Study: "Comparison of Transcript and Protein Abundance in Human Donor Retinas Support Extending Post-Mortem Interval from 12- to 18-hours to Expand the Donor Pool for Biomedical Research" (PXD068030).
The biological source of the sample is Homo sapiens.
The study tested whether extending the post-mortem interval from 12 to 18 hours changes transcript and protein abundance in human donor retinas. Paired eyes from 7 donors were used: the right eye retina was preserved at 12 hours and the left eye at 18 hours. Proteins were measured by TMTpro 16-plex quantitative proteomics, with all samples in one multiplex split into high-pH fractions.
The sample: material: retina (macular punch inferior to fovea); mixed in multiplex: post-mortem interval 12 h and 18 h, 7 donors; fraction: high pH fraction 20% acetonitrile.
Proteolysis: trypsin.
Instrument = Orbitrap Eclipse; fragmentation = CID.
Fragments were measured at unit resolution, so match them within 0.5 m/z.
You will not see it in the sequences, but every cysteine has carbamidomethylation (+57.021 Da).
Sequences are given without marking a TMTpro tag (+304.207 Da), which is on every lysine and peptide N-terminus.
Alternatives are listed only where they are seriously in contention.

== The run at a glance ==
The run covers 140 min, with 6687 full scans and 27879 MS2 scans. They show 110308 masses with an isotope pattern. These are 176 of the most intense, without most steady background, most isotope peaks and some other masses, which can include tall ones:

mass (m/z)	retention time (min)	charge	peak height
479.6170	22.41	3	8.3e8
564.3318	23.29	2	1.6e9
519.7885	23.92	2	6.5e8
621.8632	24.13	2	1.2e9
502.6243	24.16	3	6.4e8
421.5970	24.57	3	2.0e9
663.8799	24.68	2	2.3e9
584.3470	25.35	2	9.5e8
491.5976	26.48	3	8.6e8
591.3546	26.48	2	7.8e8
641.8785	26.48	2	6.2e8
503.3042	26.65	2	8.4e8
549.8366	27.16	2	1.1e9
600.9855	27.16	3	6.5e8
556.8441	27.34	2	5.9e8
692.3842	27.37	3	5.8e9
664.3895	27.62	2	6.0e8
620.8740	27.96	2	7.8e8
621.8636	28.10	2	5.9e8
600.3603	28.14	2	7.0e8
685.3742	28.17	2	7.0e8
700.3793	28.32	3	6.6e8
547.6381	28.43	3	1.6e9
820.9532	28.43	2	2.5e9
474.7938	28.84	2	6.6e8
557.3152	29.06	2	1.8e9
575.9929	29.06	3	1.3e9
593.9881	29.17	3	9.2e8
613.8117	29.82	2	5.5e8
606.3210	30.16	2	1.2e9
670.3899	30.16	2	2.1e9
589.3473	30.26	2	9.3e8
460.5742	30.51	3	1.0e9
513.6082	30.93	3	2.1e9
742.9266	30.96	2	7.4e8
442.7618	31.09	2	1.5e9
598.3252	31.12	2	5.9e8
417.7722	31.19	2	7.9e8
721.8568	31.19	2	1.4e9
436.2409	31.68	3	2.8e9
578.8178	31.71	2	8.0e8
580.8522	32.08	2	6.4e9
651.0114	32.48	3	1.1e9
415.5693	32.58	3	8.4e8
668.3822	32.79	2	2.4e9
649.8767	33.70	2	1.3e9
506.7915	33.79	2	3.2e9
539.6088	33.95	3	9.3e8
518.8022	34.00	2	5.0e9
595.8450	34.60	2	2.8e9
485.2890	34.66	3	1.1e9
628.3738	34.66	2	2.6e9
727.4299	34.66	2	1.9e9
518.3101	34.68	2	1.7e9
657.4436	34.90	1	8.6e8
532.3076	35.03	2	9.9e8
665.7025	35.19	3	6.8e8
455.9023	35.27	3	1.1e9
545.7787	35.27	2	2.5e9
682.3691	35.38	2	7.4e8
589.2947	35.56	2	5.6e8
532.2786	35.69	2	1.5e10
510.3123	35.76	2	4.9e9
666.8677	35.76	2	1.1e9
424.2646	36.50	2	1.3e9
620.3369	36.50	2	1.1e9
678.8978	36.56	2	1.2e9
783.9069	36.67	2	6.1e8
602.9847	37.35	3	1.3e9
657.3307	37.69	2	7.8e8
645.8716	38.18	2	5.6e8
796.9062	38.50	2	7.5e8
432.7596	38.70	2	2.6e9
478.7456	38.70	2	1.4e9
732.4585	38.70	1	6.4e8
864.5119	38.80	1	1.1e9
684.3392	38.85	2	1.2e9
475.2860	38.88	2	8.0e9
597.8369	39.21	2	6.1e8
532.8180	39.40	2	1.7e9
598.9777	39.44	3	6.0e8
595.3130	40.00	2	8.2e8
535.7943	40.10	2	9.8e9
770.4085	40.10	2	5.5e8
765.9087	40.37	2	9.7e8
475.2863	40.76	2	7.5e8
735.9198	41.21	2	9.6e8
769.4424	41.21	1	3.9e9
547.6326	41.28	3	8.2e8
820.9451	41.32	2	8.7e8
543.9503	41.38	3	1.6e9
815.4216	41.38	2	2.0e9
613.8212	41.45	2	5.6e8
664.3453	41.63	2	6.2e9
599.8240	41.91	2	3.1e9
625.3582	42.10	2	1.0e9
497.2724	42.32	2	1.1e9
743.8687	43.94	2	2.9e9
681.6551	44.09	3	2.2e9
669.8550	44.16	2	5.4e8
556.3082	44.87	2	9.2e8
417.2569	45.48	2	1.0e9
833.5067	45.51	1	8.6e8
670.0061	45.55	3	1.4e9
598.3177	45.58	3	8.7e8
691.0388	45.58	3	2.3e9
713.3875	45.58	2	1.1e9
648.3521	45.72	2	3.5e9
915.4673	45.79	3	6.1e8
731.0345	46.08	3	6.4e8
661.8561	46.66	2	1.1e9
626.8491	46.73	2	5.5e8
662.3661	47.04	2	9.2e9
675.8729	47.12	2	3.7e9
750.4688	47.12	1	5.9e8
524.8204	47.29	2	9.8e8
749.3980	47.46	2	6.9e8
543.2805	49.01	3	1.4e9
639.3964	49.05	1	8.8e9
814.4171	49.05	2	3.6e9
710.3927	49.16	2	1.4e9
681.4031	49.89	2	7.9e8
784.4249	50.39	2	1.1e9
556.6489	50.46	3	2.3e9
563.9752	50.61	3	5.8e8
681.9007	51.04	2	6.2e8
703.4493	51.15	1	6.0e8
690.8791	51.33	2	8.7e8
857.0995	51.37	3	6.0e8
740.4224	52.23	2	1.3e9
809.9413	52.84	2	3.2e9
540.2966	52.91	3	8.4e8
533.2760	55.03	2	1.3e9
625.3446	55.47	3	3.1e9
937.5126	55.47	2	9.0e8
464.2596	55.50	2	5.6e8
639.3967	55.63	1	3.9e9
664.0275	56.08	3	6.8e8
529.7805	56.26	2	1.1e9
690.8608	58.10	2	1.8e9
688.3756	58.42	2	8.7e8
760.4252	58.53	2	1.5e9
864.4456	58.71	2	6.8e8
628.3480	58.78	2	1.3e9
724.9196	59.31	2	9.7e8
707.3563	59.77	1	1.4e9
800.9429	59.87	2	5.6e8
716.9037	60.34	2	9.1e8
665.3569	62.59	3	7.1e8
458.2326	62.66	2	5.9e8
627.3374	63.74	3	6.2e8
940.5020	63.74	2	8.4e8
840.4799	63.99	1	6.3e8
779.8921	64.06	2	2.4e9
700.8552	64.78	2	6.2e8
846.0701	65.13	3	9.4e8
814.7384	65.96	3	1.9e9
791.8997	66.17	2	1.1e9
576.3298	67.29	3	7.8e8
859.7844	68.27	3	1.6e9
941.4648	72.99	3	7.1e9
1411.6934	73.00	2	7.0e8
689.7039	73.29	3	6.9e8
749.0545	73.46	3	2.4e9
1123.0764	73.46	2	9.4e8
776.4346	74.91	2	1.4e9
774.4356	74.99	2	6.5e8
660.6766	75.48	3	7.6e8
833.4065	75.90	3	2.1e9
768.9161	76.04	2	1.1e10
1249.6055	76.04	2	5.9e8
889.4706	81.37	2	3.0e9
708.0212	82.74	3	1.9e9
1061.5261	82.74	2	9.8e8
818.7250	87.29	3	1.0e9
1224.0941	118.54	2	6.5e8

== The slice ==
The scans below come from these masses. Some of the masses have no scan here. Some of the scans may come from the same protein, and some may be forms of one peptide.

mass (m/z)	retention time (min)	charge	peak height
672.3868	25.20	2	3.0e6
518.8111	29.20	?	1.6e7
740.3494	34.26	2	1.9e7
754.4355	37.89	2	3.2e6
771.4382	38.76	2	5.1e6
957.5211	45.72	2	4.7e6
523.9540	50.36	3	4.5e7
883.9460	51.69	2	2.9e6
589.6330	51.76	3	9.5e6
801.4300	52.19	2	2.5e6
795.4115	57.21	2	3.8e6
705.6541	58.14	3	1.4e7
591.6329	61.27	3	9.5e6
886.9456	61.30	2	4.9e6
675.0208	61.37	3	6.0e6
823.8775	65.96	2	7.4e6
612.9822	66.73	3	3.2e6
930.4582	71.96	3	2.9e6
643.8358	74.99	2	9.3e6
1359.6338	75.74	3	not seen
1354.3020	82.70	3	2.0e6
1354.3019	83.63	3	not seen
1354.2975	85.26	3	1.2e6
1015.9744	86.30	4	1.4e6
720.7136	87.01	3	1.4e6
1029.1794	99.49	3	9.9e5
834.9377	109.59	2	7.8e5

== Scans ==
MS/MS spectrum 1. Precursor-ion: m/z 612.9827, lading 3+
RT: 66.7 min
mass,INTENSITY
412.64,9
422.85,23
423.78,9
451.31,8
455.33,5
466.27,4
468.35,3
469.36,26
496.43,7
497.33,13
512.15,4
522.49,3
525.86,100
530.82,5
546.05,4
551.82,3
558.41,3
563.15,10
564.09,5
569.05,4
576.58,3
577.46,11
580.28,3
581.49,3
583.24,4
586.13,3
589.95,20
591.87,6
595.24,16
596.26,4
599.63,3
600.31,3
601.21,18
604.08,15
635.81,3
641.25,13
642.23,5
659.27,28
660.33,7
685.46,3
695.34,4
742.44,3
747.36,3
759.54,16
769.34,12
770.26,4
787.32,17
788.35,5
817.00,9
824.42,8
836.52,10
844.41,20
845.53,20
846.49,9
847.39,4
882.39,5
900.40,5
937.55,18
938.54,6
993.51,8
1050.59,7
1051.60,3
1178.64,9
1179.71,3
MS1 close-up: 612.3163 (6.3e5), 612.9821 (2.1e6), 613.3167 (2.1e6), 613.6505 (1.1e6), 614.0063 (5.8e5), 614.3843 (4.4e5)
Ions assigned: y6 (659.27), y7 +Q (787.32), y8 +I (900.40), b5 (824.42), b6 +L (937.55), b6 2+ (469.36), b7 +I (1050.59), b7 2+ (525.86), b8 +Q (1178.64), b8 2+ (589.95), b10 2+ +PN (695.34), b11 2+ +Q (759.54), b12 2+ +D (817.00), y6-H2O (641.25), y7-H2O (769.34), y8-H2O (882.39), b13-H2O 2+ (836.52), y6 M+1 (660.33), y7 M+1 (788.35), b6 M+1 (938.54), b7 M+1 (1051.60), b8 M+1 (1179.71)
Plausible peptides:
  AVEYGLIQPNQDGE (90%)

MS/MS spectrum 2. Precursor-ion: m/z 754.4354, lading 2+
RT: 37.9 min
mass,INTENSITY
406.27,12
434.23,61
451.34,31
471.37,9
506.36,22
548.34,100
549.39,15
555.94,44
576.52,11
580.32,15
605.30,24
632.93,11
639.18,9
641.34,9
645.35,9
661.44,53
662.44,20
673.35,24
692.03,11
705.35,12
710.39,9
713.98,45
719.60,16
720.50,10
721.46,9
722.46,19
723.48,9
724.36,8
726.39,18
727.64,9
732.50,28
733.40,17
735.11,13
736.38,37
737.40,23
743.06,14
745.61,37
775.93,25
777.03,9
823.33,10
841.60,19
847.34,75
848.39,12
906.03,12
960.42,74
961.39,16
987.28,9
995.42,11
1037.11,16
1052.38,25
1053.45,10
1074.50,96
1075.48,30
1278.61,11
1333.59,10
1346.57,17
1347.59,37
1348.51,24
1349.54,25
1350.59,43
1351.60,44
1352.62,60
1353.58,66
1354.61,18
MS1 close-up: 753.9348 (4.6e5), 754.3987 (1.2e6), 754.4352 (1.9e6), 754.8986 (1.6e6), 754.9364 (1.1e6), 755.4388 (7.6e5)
Ions assigned: y1 +K (451.34), y2 +P (548.34), y3 +I (661.44), y7 (1074.50), b1 +E (434.23), b3 +PN (645.35), b4 +S (732.50), b5 +D (847.34), b6 +I (960.42), a1 (406.27), precursor-H2O 2+ (745.61), y2 M+1 (549.39), y3 M+1 (662.44), b4 M+1 (733.40), b5 M+1 (848.39), b6 M+1 (961.39), y7 M+1 (1075.48)
Plausible peptides:
  EPNSDIPK (99%)

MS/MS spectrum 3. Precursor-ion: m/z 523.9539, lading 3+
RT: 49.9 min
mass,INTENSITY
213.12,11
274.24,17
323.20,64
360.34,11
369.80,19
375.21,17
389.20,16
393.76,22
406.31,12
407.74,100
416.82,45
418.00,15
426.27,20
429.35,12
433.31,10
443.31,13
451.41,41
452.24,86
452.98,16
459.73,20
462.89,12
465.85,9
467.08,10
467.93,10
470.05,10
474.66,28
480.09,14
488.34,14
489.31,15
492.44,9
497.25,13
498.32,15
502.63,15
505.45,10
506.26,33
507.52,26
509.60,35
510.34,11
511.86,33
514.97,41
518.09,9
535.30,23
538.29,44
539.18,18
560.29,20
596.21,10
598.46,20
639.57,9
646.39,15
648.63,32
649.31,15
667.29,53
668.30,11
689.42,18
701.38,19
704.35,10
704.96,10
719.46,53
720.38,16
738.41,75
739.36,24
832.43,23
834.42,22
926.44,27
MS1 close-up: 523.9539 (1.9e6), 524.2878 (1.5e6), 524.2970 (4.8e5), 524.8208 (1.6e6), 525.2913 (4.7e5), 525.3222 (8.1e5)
Ions assigned: y2 +VR (274.24), y3 +T (375.21), y4 +Y (538.29), y5 +E (667.29), y6 +A (738.41), y6 2+ (369.80), y7 2+ +I (426.27), b1 +T (406.31), b2 +E (535.30), b4 +PS (719.46), b5 +I (832.43), b5 2+ (416.82), b6 2+ +A (452.24), b8 2+ +EY (598.46), b9 2+ +T (648.63), b4-H2O (701.38), b5-H2O 2+ (407.74), y4 M+1 (539.18), y5 M+1 (668.30), b4 M+1 (720.38), y6 M+1 (739.36)
Plausible peptides:
  TEPSIAEYTVR (99%)

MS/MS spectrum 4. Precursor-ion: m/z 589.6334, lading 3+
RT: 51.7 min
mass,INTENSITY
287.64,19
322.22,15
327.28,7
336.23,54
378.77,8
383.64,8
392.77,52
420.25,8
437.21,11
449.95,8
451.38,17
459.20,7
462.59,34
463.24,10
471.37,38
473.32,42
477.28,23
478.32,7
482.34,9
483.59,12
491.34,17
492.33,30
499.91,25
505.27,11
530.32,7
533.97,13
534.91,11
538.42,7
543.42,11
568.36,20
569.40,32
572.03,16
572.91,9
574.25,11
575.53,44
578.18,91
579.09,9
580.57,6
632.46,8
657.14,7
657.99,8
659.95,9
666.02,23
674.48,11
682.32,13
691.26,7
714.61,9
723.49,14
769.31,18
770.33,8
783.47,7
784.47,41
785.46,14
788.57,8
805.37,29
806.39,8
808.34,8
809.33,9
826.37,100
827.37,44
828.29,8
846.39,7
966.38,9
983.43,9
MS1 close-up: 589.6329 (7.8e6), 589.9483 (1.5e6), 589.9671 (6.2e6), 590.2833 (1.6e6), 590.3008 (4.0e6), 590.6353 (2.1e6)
Ions assigned: y2 +FR (322.22), y3 +D (437.21), y4 +M (568.36), y5 +N (682.32), y6 +S (769.31), y7 +G (826.37), y8 +R[Deamidated] (983.43), y8 2+ (492.33), y12 2+ (674.48), b2 +DG (477.28), b3 +P (574.25), b4 2+ +P (336.23), b5 +L (784.47), b6 2+ +R[Deamidated] (471.37), b7 2+ +G (499.91), b8 2+ +S (543.42), b10 2+ +NM (666.02), b11 2+ +D (723.49), y7-H2O (808.34), y7-NH3 (809.33), y8-NH3 (966.38), b2-H2O (459.20), b5 2+ or y10-H2O 3+ (392.77), b2 M+1 (478.32), y6 M+1 (770.33), b5 M+1 (785.46), y7 M+1 (827.37)
Plausible peptides:
  DGPPLR[Deamidated]GSNMDFR (90%)

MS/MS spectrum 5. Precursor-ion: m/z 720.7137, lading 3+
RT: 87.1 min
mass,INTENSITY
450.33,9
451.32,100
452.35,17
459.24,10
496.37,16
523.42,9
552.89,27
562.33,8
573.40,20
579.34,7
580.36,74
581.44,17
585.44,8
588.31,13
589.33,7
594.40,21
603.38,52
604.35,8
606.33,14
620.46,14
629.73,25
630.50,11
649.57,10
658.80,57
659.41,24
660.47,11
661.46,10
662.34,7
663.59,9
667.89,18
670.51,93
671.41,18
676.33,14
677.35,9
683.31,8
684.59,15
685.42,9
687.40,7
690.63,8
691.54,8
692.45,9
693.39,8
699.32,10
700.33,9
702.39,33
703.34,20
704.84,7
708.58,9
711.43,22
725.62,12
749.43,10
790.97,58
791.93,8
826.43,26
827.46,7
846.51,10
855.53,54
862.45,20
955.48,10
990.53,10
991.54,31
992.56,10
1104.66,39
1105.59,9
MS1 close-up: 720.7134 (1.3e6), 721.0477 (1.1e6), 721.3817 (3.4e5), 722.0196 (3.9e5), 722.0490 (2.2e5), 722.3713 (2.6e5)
Ions assigned: y1 +K (451.32), y2 +E (580.36), y3 +M (711.43), y4 +D (826.43), y5 +E (955.48), y7 2+ +LT (585.44), b4 (749.43), b5 +L (862.45), b6 +E (991.54), b6 2+ (496.37), b7 +L (1104.66), b7 2+ (552.89), b8 2+ +T (603.38), b9 2+ +E (667.89), b10 2+ +D (725.62), b11 2+ +M (790.97), b12 2+ +E (855.53), y2-H2O (562.33), b9-H2O 2+ (658.80), b12-H2O 2+ (846.51), y1 M+1 (452.35), y2 M+1 (581.44), y4 M+1 (827.46), b6 M+1 (992.56), b7 M+1 (1105.59)
Plausible peptides:
  TDDLLELTEDMEK (99%)

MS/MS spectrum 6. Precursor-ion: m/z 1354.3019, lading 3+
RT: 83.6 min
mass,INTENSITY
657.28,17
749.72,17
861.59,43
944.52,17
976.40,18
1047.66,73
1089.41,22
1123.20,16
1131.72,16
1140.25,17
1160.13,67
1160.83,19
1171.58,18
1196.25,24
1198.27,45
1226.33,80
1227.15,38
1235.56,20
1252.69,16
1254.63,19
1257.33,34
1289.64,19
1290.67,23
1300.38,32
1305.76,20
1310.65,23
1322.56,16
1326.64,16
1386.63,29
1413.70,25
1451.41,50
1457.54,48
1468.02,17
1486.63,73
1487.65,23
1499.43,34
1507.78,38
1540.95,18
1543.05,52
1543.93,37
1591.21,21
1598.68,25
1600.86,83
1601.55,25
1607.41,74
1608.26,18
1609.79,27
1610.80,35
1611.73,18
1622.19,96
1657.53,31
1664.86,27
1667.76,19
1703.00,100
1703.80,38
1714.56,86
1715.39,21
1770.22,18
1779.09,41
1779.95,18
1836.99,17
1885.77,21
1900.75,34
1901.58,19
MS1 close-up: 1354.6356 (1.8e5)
Ions assigned: y8 (976.40), y9 +L (1089.41), y11 +EA (1289.64), y13 +N[Deamidated]K (1836.99), y18 2+ (1198.27), y19 2+ +G (1226.33), y20 2+ +Q (1290.67), y22 2+ +DM (1413.70), y23 2+ +S (1457.54), y24 2+ +T (1507.78), y25 2+ +W (1600.86), y26 2+ +L (1657.53), b5 (861.59), b8 +WTS (1235.56), b11 +DMQ (1609.79), b19 2+ (1386.63), b20 2+ +E (1451.41), b21 2+ +A (1486.63), b23 2+ +LQ (1607.41), b24 2+ +D (1664.86), b25 2+ +V (1714.56), b26 2+ +E (1779.09), b28 2+ +DE (1900.75), b6 or y15 2+ (1047.66), b7-NH3 or y17-H2O 2+ (1131.72)
Plausible peptides:
  DNLTLWTSDMQGDGEEQN[Deamidated]KEALQDVEDENQ (65%)
  DNLTLWTSDMQ[Deamidated]GDGEEQNKEALQDVEDENQ (15%)
  DNLTLWTSDMQGDGEEQ[Deamidated]NKEALQDVEDENQ (10%)
Localization is not certain.

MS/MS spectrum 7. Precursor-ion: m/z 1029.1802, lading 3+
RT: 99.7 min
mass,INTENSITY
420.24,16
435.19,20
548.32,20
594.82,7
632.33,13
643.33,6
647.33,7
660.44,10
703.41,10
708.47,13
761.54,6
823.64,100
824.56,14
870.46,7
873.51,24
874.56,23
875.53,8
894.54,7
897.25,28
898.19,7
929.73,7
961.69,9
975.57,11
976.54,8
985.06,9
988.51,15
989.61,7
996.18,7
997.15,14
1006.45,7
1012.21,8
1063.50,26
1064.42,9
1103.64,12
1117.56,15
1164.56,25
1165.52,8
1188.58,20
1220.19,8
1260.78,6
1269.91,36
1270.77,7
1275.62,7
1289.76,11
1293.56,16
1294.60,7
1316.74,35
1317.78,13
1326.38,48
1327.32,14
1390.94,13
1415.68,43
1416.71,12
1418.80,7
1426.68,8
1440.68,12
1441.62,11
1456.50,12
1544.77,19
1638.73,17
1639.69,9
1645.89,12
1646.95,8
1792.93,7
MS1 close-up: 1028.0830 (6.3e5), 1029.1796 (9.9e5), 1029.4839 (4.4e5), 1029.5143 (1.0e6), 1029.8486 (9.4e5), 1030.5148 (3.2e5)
Ions assigned: y3 +EMR (435.19), y4 +I (548.32), y5 +V (647.33), y8 +DDE (1006.45), y9 +G (1063.50), y10 +T (1164.56), y11 +E (1293.56), y12 +F (1440.68), b3 +ELL (660.44), b4 +T (761.54), b6 +LT (975.57), b7 +Q (1103.64), b9 +GE (1289.76), b10 +E (1418.80), b12 +NL (1645.89), b12 2+ (823.64), b13 +F (1792.93), b13 2+ (897.25), b14 2+ +E (961.69), b15 2+ +T (1012.21), b19 2+ (1220.19), b21 2+ +VI (1326.38), b22 2+ +E (1390.94), b23 2+ +M (1456.50), y7-H2O (873.51), y8-H2O (988.51), y11-H2O (1275.62), b20-H2O 2+ (1260.78), b20 2+ or y22 2+ (1269.91), b6 M+1 (976.54), y8-H2O M+1 (989.61), y9 M+1 (1064.42), y10 M+1 (1165.52), y11 M+1 (1294.60), y12 M+1 (1441.62), b12 M+1 (1646.95)
Plausible peptides:
  ELLTLTQGEENLFETGDDEVIEMR (99%)

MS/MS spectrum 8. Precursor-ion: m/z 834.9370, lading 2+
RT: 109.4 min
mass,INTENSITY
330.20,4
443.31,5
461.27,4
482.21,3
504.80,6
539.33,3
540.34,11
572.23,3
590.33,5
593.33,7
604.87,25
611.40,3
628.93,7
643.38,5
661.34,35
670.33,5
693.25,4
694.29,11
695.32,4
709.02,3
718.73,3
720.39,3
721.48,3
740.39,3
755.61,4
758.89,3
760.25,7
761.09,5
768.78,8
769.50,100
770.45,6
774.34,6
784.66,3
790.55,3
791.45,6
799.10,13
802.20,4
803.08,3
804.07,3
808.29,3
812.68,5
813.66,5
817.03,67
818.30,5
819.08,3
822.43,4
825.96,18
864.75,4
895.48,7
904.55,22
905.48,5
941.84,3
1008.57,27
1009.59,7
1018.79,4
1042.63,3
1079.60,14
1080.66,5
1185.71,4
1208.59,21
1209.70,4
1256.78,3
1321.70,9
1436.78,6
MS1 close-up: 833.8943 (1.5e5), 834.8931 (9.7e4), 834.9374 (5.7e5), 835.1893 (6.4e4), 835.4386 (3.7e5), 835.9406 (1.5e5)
Ions assigned: y4 (461.27), y5 +E (590.33), y6 +A (661.34), y7 +I (774.34), b6 (895.48), b7 +I (1008.57), b8 +A (1079.60), b9 +E (1208.59), b10 +L (1321.70), b11 +D (1436.78), y3-H2O (330.20), y4-H2O (443.31), y5-H2O (572.23), y6-H2O (643.38), precursor-H2O 2+ (825.96), b7 M+1 (1009.59), b8 M+1 (1080.66), b9 M+1 (1209.70)
Plausible peptides:
  AAFDDAIAELDTL (99%)

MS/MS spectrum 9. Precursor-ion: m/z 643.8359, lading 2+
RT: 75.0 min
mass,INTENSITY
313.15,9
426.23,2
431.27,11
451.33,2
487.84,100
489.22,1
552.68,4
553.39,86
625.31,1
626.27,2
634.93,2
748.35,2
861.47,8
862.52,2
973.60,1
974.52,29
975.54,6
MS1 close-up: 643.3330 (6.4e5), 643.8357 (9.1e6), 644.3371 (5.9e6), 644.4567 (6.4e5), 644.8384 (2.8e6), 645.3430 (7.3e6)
Ions assigned: y2 +MY (313.15), y3 +L (426.23), b4 (748.35), b5 +L (861.47), b6 +L (974.52), b5 M+1 (862.52), b6 M+1 (975.54)
Plausible peptides:
  ADQELLMY (90%)

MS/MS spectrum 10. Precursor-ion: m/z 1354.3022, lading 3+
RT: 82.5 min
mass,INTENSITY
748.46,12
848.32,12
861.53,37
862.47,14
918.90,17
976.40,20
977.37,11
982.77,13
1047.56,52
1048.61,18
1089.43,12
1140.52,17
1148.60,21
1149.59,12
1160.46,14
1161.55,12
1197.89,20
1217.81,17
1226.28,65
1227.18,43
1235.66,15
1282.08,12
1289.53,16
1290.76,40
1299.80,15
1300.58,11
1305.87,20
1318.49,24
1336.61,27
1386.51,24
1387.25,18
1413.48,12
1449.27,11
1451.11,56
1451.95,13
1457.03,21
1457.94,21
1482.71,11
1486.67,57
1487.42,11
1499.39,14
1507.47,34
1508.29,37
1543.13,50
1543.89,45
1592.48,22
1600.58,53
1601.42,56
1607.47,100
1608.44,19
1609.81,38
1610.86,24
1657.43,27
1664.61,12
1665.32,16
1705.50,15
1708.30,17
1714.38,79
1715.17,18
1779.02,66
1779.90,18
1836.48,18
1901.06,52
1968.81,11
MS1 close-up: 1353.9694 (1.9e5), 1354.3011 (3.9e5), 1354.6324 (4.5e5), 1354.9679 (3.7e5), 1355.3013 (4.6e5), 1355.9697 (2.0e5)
Ions assigned: y7 (848.32), y8 +Q (976.40), y9 +L (1089.43), y10 +A (1160.46), y11 +E (1289.53), y13 2+ +N[Deamidated]K (918.90), y17 2+ (1140.52), y18 2+ +D (1197.89), y19 2+ +G (1226.28), y20 2+ +Q (1290.76), y22 2+ +DM (1413.48), y23 2+ +S (1457.03), y24 2+ +T (1507.47), y25 2+ +W (1600.58), y26 2+ +L (1657.43), b4 (748.46), b5 +L (861.53), b7 +WT (1148.60), b8 +S (1235.66), b11 +DMQ (1609.81), b19 2+ (1386.51), b20 2+ +E (1451.11), b21 2+ +A (1486.67), b22 2+ +L (1543.13), b23 2+ +Q (1607.47), b24 2+ +D (1664.61), b25 2+ +V (1714.38), b26 2+ +E (1779.02), b27 2+ +D (1836.48), b28 2+ +E (1901.06), b25-H2O 2+ (1705.50), b6 or y15 2+ (1047.56), b5 M+1 (862.47), y8 M+1 (977.37), b7 M+1 (1149.59), y10 M+1 (1161.55), b11 M+1 (1610.86)
Plausible peptides:
  DNLTLWTSDMQGDGEEQN[Deamidated]KEALQDVEDENQ (70%)
  DNLTLWTSDMQGDGEEQ[Deamidated]NKEALQDVEDENQ (20%)
  DNLTLWTSDMQ[Deamidated]GDGEEQNKEALQDVEDENQ (5%)
Localization is not certain.

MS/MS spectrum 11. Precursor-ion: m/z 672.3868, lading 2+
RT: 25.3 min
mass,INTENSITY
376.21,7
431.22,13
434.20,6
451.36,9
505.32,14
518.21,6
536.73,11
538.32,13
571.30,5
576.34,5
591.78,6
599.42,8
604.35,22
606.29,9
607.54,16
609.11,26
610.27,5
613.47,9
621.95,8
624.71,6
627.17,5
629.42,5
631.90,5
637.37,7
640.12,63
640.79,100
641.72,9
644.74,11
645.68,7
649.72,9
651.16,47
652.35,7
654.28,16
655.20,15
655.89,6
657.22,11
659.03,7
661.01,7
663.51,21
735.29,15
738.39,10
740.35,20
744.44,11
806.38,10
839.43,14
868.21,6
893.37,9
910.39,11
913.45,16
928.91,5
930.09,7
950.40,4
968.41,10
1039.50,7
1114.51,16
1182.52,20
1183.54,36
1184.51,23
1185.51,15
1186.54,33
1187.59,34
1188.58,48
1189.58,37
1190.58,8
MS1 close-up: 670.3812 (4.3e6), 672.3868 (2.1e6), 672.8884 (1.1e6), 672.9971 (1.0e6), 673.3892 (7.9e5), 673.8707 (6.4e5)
Ions assigned: y1 +K (451.36), y2 +S (538.32), y3 +A (609.11), y4 +E (738.39), y5 +T (839.43), y6 +E (968.41), b1 +A (376.21), b2 +E (505.32), b3 +T (606.29), b4 +E (735.29), b5 +A (806.38), b6 +S (893.37), y1-NH3 (434.20), y6-H2O (950.40), precursor-H2O 2+ (663.51), y3 M+1 (610.27)
Plausible peptides:
  AETEASK (90%)

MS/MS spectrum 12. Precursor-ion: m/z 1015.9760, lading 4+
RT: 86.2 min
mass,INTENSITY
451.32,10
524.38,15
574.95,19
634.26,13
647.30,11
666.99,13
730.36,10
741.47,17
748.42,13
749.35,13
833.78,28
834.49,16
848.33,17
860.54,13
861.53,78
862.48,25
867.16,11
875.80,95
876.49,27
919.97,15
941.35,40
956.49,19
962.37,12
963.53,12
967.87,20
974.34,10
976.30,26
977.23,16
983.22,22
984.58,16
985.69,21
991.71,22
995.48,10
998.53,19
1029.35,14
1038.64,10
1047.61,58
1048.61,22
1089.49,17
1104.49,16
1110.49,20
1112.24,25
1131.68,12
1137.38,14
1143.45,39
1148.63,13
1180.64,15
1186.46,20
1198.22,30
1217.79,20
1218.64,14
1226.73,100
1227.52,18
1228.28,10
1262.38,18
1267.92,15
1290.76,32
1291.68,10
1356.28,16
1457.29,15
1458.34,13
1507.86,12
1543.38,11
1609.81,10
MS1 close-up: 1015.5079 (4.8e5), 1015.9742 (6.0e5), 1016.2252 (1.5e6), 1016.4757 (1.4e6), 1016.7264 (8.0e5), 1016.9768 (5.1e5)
Ions assigned: y5 (634.26), y7 +DV (848.33), y8 +Q (976.30), y9 +L (1089.49), y14 2+ (983.22), y16 2+ +EE (1112.24), y18 2+ +DG (1198.22), y19 2+ +G (1226.73), y20 2+ +Q (1290.76), y21 2+ +M (1356.28), y23 2+ +SD (1457.29), y24 2+ +T (1507.86), b3 +DNL (647.30), b4 +T (748.42), b5 +L (861.53), b7 +WT (1148.63), b11 (1609.81), b15 2+ (984.58), b22 2+ (1543.38), b4-H2O (730.36), b6 or y15 2+ (1047.61), b7-NH3 or y17-H2O 2+ (1131.68), y10-NH3 or b25 3+ (1143.45), y19-H2O 2+ or b8-H2O (1217.79), b5 M+1 (862.48), y8 M+1 (977.23)
Plausible peptides:
  DNLTLWTSDMQGDGEEQN[Deamidated]KEALQDVEDENQ (75%)
  DNLTLWTSDMQGDGEEQ[Deamidated]NKEALQDVEDENQ (15%)
Localization is not certain.

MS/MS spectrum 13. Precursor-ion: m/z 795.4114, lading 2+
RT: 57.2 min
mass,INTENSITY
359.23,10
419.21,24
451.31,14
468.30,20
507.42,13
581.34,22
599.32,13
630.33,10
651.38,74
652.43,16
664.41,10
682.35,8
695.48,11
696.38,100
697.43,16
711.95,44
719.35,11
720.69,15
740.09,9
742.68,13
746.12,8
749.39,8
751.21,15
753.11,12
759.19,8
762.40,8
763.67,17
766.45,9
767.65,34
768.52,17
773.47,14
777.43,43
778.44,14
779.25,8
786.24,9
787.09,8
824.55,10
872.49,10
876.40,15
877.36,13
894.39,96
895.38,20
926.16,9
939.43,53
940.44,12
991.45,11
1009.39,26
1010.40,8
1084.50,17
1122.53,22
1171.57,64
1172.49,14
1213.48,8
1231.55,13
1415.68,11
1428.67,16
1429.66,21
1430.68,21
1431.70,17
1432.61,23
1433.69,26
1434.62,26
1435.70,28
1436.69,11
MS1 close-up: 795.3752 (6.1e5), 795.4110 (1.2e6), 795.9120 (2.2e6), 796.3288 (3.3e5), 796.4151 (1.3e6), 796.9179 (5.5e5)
Ions assigned: y3 +ALR (359.23), y5 +YE (651.38), y6 +D (766.45), y7 +Q (894.39), y8 +N[Deamidated] (1009.39), y9 +L (1122.53), b1 +Y (468.30), b2 +L (581.34), b3 +N[Deamidated] (696.38), b4 +Q (824.55), b5 +D (939.43), b7 +YE (1231.55), b9 +AL (1415.68), y7-H2O (876.40), y8-H2O (991.45), b6-H2O (1084.50), b7-H2O (1213.48), precursor-H2O 2+ (786.24), y5 M+1 (652.43), b3 M+1 (697.43), y7 M+1 (895.38), b5 M+1 (940.44), y8 M+1 (1010.40)
Plausible peptides:
  YLN[Deamidated]QDYEALR (99%)

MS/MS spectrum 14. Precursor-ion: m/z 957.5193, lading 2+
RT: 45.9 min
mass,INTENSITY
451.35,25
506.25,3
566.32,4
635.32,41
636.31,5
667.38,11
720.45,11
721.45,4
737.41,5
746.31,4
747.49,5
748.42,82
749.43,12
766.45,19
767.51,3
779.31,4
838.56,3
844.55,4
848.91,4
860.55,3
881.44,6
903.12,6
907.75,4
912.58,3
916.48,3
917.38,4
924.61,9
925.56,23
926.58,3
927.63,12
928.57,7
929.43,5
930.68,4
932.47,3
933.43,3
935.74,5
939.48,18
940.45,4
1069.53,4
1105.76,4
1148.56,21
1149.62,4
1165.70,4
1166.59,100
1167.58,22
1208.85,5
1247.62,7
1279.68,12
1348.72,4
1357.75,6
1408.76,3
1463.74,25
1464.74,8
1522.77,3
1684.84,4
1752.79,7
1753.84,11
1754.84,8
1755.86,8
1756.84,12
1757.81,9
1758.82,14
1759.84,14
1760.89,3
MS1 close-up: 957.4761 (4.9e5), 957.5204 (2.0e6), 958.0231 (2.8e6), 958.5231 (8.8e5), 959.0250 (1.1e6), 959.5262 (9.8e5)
Ions assigned: y1 +K (451.35), y2 +D (566.32), y3 +T (667.38), y4 +V (766.45), y5 +D (881.44), y7 +ST (1069.53), y8 +P (1166.59), y9 +I (1279.68), y10 +E (1408.76), y11 +N (1522.77), b2 +SN (506.25), b3 +E (635.32), b4 +I (748.42), b6 +PS (932.47), b8 +TD (1148.56), b9 +V (1247.62), b10 +T (1348.72), b11 +D (1463.74), a4 (720.45), b3 M+1 (636.31), y4 M+1 (767.51), y8 M+1 (1167.58), b11 M+1 (1464.74)
Plausible peptides:
  SNEIPSTDVTDK (99%)

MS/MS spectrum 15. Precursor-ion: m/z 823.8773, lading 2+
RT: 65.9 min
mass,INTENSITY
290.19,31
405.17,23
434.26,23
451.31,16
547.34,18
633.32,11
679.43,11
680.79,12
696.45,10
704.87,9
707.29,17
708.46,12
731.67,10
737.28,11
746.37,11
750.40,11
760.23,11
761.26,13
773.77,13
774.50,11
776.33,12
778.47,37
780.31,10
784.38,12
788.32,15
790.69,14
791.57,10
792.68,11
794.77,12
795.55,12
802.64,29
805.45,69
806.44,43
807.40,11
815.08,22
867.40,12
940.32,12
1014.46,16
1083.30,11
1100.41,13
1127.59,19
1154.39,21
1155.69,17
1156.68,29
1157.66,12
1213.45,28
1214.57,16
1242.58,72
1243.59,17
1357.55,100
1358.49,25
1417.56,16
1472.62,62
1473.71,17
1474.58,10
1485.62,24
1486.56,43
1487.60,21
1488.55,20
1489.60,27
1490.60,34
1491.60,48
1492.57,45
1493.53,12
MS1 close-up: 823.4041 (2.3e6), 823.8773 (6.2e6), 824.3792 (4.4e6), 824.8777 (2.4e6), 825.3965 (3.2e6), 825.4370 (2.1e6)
Ions assigned: y2 +DR (290.19), y3 +D (405.17), y5 +LD (633.32), y6 +F (780.31), y7 +C (940.32), y8 +C (1100.41), y9 +L (1213.45), b1 +E (434.26), b2 +L (547.34), b3 +C (707.29), b4 +C (867.40), b5 +F (1014.46), b6 +L (1127.59), b7 +D (1242.58), b8 +D (1357.55), b9 +D (1472.62), a3 (679.43), precursor-H2O 2+ (815.08), y9 M+1 (1214.57), b7 M+1 (1243.59), b8 M+1 (1358.49), b9 M+1 (1473.71)
Plausible peptides:
  ELCCFLDDDR (99%)

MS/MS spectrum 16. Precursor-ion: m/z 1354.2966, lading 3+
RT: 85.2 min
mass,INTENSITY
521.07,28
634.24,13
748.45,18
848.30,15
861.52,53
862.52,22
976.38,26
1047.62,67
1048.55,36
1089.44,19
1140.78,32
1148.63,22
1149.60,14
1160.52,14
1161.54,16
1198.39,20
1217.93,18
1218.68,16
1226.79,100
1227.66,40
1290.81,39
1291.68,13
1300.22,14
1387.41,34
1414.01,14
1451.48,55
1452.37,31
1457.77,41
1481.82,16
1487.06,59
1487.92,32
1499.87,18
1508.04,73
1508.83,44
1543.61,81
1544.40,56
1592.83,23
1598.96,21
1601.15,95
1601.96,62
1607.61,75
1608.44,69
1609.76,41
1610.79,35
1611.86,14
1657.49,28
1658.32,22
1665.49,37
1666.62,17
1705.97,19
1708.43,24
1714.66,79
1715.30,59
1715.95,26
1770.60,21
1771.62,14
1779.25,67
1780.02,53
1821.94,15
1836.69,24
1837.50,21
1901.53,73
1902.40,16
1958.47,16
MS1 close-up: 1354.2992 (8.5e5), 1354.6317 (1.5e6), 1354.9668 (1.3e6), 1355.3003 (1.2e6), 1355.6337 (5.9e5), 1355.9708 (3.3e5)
Ions assigned: y5 (634.24), y7 +DV (848.30), y8 +Q (976.38), y9 +L (1089.44), y10 +A (1160.52), y17 2+ (1140.78), y18 2+ +D (1198.39), y19 2+ +G (1226.79), y20 2+ +Q (1290.81), y22 2+ +DM (1414.01), y24 2+ +TS (1508.04), y25 2+ +W (1601.15), y26 2+ +L (1657.49), b4 (748.45), b5 +L (861.52), b7 +WT (1148.63), b10 +SDM (1481.82), b11 +Q (1609.76), b20 2+ (1451.48), b21 2+ +A (1487.06), b22 2+ +L (1543.61), b23 2+ +Q (1607.61), b25 2+ +DV (1714.66), b26 2+ +E (1779.25), b11-NH3 (1592.83), b18-H2O 2+ (1161.54), b6 or y15 2+ (1047.62), b27 2+ or y13 (1836.69), b5 M+1 (862.52), b7 M+1 (1149.60), b11 M+1 (1610.79)
Plausible peptides:
  DNLTLWTSDMQGDGEEQN[Deamidated]KEALQDVEDENQ (75%)
  DNLTLWTSDMQGDGEEQ[Deamidated]NKEALQDVEDENQ (15%)
Localization is not certain.

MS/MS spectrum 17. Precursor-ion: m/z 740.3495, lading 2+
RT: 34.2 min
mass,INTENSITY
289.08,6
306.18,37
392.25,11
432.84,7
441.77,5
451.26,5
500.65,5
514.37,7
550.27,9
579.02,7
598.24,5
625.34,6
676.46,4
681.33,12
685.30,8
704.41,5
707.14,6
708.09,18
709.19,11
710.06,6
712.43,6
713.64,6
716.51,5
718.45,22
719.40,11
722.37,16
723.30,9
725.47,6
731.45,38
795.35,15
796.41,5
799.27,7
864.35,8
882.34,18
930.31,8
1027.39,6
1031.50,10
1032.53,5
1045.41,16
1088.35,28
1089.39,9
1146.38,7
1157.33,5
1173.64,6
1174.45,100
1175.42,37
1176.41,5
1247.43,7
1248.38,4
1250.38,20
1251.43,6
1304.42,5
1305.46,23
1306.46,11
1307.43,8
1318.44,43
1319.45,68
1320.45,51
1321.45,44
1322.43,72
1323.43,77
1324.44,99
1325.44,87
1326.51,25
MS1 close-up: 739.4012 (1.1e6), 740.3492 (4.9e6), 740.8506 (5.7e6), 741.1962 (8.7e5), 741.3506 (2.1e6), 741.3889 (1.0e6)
Ions assigned: y2 +MR (306.18), y4 +YE (598.24), y5 +S (685.30), y6 +N (799.27), y7 +M (930.31), y8 +T (1031.50), y9 +G (1088.35), b1 +S (392.25), b3 +GT (550.27), b4 +M (681.33), b5 +N (795.35), b6 +S (882.34), b7 +Y (1045.41), b8 +E (1174.45), b9 +M (1305.46), y2-NH3 (289.08), b6-H2O (864.35), b7-H2O (1027.39), a8 (1146.38), precursor-H2O 2+ (731.45), b5 M+1 (796.41), y8 M+1 (1032.53), y9 M+1 (1089.39), b8 M+1 (1175.42), b9 M+1 (1306.46)
Plausible peptides:
  SGTMNSYEMR (99%)

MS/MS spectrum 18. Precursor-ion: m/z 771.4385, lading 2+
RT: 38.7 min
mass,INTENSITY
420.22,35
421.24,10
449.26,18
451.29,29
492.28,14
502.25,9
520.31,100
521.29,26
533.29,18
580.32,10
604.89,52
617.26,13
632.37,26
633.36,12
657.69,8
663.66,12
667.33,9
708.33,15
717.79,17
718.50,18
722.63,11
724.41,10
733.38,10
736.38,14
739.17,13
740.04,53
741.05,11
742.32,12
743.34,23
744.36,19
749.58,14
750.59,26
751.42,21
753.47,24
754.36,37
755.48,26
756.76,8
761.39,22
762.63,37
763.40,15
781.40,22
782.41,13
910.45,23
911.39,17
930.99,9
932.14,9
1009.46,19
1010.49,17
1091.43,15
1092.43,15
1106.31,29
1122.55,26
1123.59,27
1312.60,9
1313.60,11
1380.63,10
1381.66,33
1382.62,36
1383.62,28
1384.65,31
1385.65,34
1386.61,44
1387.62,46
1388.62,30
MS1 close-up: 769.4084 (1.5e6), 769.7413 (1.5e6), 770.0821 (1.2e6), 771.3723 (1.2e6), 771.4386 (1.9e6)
Ions assigned: y1 +K (451.29), y2 +E (580.32), y3 +S (667.33), y4 +G (724.41), y5 +G (781.40), y6 +E (910.45), y7 +V (1009.46), y8 +I (1122.55), b1 +D (420.22), b2 +I (533.29), b3 +V (632.37), b4 +E (761.39), b8 (1091.43), b4-H2O (743.34), a4 (733.38), precursor-H2O 2+ (762.63), b1 M+1 (421.24), b3 M+1 (633.36), y5 M+1 (782.41), y6 M+1 (911.39)
Plausible peptides:
  DIVEGGSEK (99%)

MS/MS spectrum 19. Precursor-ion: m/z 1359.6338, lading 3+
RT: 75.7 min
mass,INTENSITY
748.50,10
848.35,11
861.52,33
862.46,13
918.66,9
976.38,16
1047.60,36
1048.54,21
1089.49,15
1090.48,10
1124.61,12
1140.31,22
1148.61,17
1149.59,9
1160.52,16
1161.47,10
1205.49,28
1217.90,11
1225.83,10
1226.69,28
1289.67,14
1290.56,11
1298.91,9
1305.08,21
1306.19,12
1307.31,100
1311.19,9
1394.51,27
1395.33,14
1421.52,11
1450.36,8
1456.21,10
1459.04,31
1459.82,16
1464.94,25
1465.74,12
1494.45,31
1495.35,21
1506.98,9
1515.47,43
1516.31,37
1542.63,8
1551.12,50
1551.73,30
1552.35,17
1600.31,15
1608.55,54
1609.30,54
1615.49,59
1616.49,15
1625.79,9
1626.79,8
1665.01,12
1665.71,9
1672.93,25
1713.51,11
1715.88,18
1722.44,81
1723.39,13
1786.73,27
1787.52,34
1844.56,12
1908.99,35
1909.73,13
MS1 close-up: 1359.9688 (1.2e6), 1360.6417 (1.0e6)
Ions assigned: y7 (848.35), y8 +Q (976.38), y9 +L (1089.49), y10 +A (1160.52), y11 +E (1289.67), y19 2+ (1226.69), y22 2+ +DM[Oxidation]Q (1421.52), y24 2+ +TS (1515.47), y25 2+ +W (1608.55), y27 2+ +TL (1715.88), b4 (748.50), b5 +L (861.52), b7 +WT (1148.61), b11 (1625.79), b20 2+ (1459.04), b21 2+ +A (1494.45), b22 2+ +L (1551.12), b23 2+ +Q (1615.49), b24 2+ +D (1672.93), b25 2+ +V (1722.44), b26 2+ +E (1786.73), b27 2+ +D (1844.56), b28 2+ +E (1908.99), b20-H2O 2+ (1450.36), b25-H2O 2+ (1713.51), b6 or y15 2+ (1047.60), y26 2+ or b12-NH3 (1665.71), b5 M+1 (862.46), y9 M+1 (1090.48), b7 M+1 (1149.59), y10 M+1 (1161.47), b11 M+1 (1626.79)
Plausible peptides:
  DNLTLWTSDM[Oxidation]QGDGEEQN[Deamidated]KEALQDVEDENQ (60%)
  DNLTLWTSDM[Oxidation]QGDGEEQ[Deamidated]NKEALQDVEDENQ (25%)
  DNLTLWTSDM[Oxidation]Q[Deamidated]GDGEEQNKEALQDVEDENQ (15%)
Localization is not certain.

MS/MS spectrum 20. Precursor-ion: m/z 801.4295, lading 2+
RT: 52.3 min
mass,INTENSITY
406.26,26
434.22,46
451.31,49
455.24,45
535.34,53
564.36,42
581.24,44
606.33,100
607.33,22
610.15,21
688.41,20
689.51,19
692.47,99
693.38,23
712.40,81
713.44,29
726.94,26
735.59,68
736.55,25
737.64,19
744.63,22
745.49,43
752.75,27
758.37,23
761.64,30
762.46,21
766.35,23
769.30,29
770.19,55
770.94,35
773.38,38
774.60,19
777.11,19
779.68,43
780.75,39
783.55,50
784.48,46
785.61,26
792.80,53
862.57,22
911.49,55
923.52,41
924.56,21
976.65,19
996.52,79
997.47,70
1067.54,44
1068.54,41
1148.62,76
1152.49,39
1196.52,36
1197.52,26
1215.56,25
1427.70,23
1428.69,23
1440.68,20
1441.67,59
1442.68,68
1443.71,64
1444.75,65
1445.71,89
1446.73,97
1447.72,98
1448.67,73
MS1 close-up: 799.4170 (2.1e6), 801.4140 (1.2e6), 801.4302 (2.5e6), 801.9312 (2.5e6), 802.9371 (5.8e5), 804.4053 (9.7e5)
Ions assigned: y8 (996.52), y9 +A (1067.54), y10 +E (1196.52), b1 +T (406.26), b2 +E (535.34), b3 +A (606.33), b6 +PGY (923.52), b8 +YE (1215.56), b10 +VI (1427.70), precursor-H2O 2+ (792.80), b3 M+1 (607.33), b6 M+1 (924.56), b10 M+1 (1428.69)
Plausible peptides:
  TEAPGYYEVIR (90%)

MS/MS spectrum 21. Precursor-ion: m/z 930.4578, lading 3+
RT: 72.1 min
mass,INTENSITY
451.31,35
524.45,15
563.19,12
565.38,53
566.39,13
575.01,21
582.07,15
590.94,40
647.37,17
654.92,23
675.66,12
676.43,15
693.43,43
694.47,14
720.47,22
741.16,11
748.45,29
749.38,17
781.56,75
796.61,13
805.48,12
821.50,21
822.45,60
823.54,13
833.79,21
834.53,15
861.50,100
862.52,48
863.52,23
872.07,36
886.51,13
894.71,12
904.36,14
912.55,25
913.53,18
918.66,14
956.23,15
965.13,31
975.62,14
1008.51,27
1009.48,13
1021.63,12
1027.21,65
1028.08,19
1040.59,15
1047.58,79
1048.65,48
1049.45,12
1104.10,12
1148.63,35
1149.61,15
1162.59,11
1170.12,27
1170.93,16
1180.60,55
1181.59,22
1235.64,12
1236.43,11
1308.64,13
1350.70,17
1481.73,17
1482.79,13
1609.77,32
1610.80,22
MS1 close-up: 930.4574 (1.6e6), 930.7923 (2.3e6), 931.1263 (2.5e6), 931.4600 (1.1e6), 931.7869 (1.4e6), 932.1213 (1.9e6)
Ions assigned: y1 +K (451.31), y2 +N (565.38), y3 +Q (693.43), y4 +E (822.45), y6 +GE (1008.51), y8 +GD (1180.60), y8 2+ (590.94), y9 +Q (1308.64), y9 2+ (654.92), y12 2+ +SDM (821.50), y13 2+ +T (872.07), y14 2+ +W (965.13), y15 2+ +L (1021.63), b3 +DNL (647.37), b4 +T (748.45), b5 +L (861.50), b6 +W (1047.58), b6 2+ (524.45), b7 +T (1148.63), b7 2+ (575.01), b8 +S (1235.64), b9 +D (1350.70), b10 +M (1481.73), b11 +Q (1609.77), b12 2+ +G (833.79), b18 2+ (1170.12), y8-H2O (1162.59), b11-H2O 2+ (796.61), b15-H2O 2+ (975.62), b17-H2O 2+ (1104.10), y10 2+ or a4 (720.47), b11 2+ or y4-NH3 (805.48), y2 M+1 (566.39), y3 M+1 (694.47), b4 M+1 (749.38), y4 M+1 (823.54), b5 M+1 (862.52), y6 M+1 (1009.48), b6 M+1 (1048.65), b7 M+1 (1149.61), y8 M+1 (1181.59), b10 M+1 (1482.79), b11 M+1 (1610.80)
Plausible peptides:
  DNLTLWTSDMQGDGEEQNK (99%)

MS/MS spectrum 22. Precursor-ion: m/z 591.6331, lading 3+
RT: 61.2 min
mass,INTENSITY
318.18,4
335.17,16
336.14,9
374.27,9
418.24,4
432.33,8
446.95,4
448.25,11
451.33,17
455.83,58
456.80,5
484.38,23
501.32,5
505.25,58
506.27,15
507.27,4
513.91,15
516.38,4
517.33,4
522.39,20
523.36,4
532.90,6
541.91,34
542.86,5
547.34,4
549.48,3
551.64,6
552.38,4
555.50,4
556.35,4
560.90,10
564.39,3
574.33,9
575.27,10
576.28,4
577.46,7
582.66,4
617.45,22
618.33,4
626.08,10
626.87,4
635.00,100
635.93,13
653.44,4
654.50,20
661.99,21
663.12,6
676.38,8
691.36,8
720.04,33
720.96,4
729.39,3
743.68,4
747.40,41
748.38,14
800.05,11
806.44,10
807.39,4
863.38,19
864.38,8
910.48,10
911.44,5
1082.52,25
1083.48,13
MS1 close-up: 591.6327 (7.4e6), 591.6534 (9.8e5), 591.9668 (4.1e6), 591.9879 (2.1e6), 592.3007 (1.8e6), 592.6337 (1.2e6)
Ions assigned: y2 +CR (335.17), y3 +L (448.25), y4 +G (505.25), y6 +VS (691.36), y7 +D (806.44), y8 +G (863.38), y8 2+ (432.33), y9 2+ +Y (513.91), y10 2+ +A (549.48), b1 +I (418.24), b2 +E (547.34), b3 +E (676.38), b4 +A (747.40), b5 +Y (910.48), b5 2+ (455.83), b6 2+ +G (484.38), b7 +D (1082.52), b7 2+ (541.91), b9 2+ +VS (635.00), b11 2+ +GL (720.04), b12 2+ +C (800.05), y2-NH3 (318.18), y5-H2O (574.33), y5-NH3 (575.27), b4-H2O (729.39), b7-H2O 2+ (532.90), b10-H2O 2+ (654.50), y4 M+1 (506.27), y5-NH3 M+1 (576.28), b4 M+1 (748.38), y7 M+1 (807.39), y8 M+1 (864.38), b5 M+1 (911.44), b7 M+1 (1083.48)
Plausible peptides:
  IEEAYGDVSGLCR (99%)

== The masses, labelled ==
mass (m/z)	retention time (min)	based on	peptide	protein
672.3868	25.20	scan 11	AETEASK	UNC45A
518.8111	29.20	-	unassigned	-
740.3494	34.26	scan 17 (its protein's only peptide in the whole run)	SGTMNSYEMR	CAPN2 (rests on one peptide)
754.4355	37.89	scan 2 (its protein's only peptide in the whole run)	EPNSDIPK	BTBD8 (rests on one peptide)
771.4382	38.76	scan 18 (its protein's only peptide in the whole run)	DIVEGGSEK	SYT3 (rests on one peptide)
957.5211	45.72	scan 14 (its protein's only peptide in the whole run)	SNEIPSTDVTDK	NTRK2 (rests on one peptide)
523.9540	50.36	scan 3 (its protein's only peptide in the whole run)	TEPSIAEYTVR	DNAJC3 (rests on one peptide)
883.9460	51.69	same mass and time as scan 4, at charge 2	DGPPLR[Deamidated]GSNMDFR	EIF4H
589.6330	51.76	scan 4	DGPPLR[Deamidated]GSNMDFR	EIF4H
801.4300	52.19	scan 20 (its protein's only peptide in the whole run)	TEAPGYYEVIR	KAT2B (rests on one peptide)
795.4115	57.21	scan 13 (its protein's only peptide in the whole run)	YLN[Deamidated]QDYEALR	CAPN2 (rests on one peptide)
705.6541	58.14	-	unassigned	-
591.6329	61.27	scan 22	IEEAYGDVSGLCR	ATP2B3
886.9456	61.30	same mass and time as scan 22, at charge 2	IEEAYGDVSGLCR	ATP2B3
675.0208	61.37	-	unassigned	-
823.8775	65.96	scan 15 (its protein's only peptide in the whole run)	ELCCFLDDDR	CCDC85C (rests on one peptide)
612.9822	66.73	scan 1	AVEYGLIQPNQDGE	UNC45A
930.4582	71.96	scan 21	DNLTLWTSDMQGDGEEQNK	YWHAE
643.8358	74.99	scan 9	ADQELLMY	GNB2
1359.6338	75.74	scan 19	DNLTLWTSDM[Oxidation]QGDGEEQN[Deamidated]KEALQDVEDENQ (site uncertain)	YWHAE
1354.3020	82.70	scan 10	DNLTLWTSDMQGDGEEQN[Deamidated]KEALQDVEDENQ (site uncertain)	YWHAE
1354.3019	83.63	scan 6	DNLTLWTSDMQGDGEEQN[Deamidated]KEALQDVEDENQ (site uncertain)	YWHAE
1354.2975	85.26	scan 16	DNLTLWTSDMQGDGEEQN[Deamidated]KEALQDVEDENQ (site uncertain)	YWHAE
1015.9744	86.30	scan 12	DNLTLWTSDMQGDGEEQN[Deamidated]KEALQDVEDENQ (site uncertain)	YWHAE
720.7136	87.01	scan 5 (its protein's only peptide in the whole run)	TDDLLELTEDMEK	SENP2 (rests on one peptide)
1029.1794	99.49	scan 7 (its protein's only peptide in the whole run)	ELLTLTQGEENLFETGDDEVIEMR	N4BP1 (rests on one peptide)
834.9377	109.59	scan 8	AAFDDAIAELDTL	YWHAE

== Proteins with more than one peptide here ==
- Scans 1 and 11: 2 peptides of Protein unc-45 homolog A (UNC45A, Q9H3U1). These scans cover residues 77-83 and 931-944 of its 944 residues.
- Scans 6, 8, 10, 12, 16, 19 and 21: 3 peptides of 14-3-3 protein epsilon (YWHAE, P62258). These scans cover residues 197-209 and 226-255 of its 255 residues.
- Scans 13 and 17: 2 peptides of Calpain-2 catalytic subunit (CAPN2, P17655). These scans cover residues 27-36 and 619-628 of its 700 residues.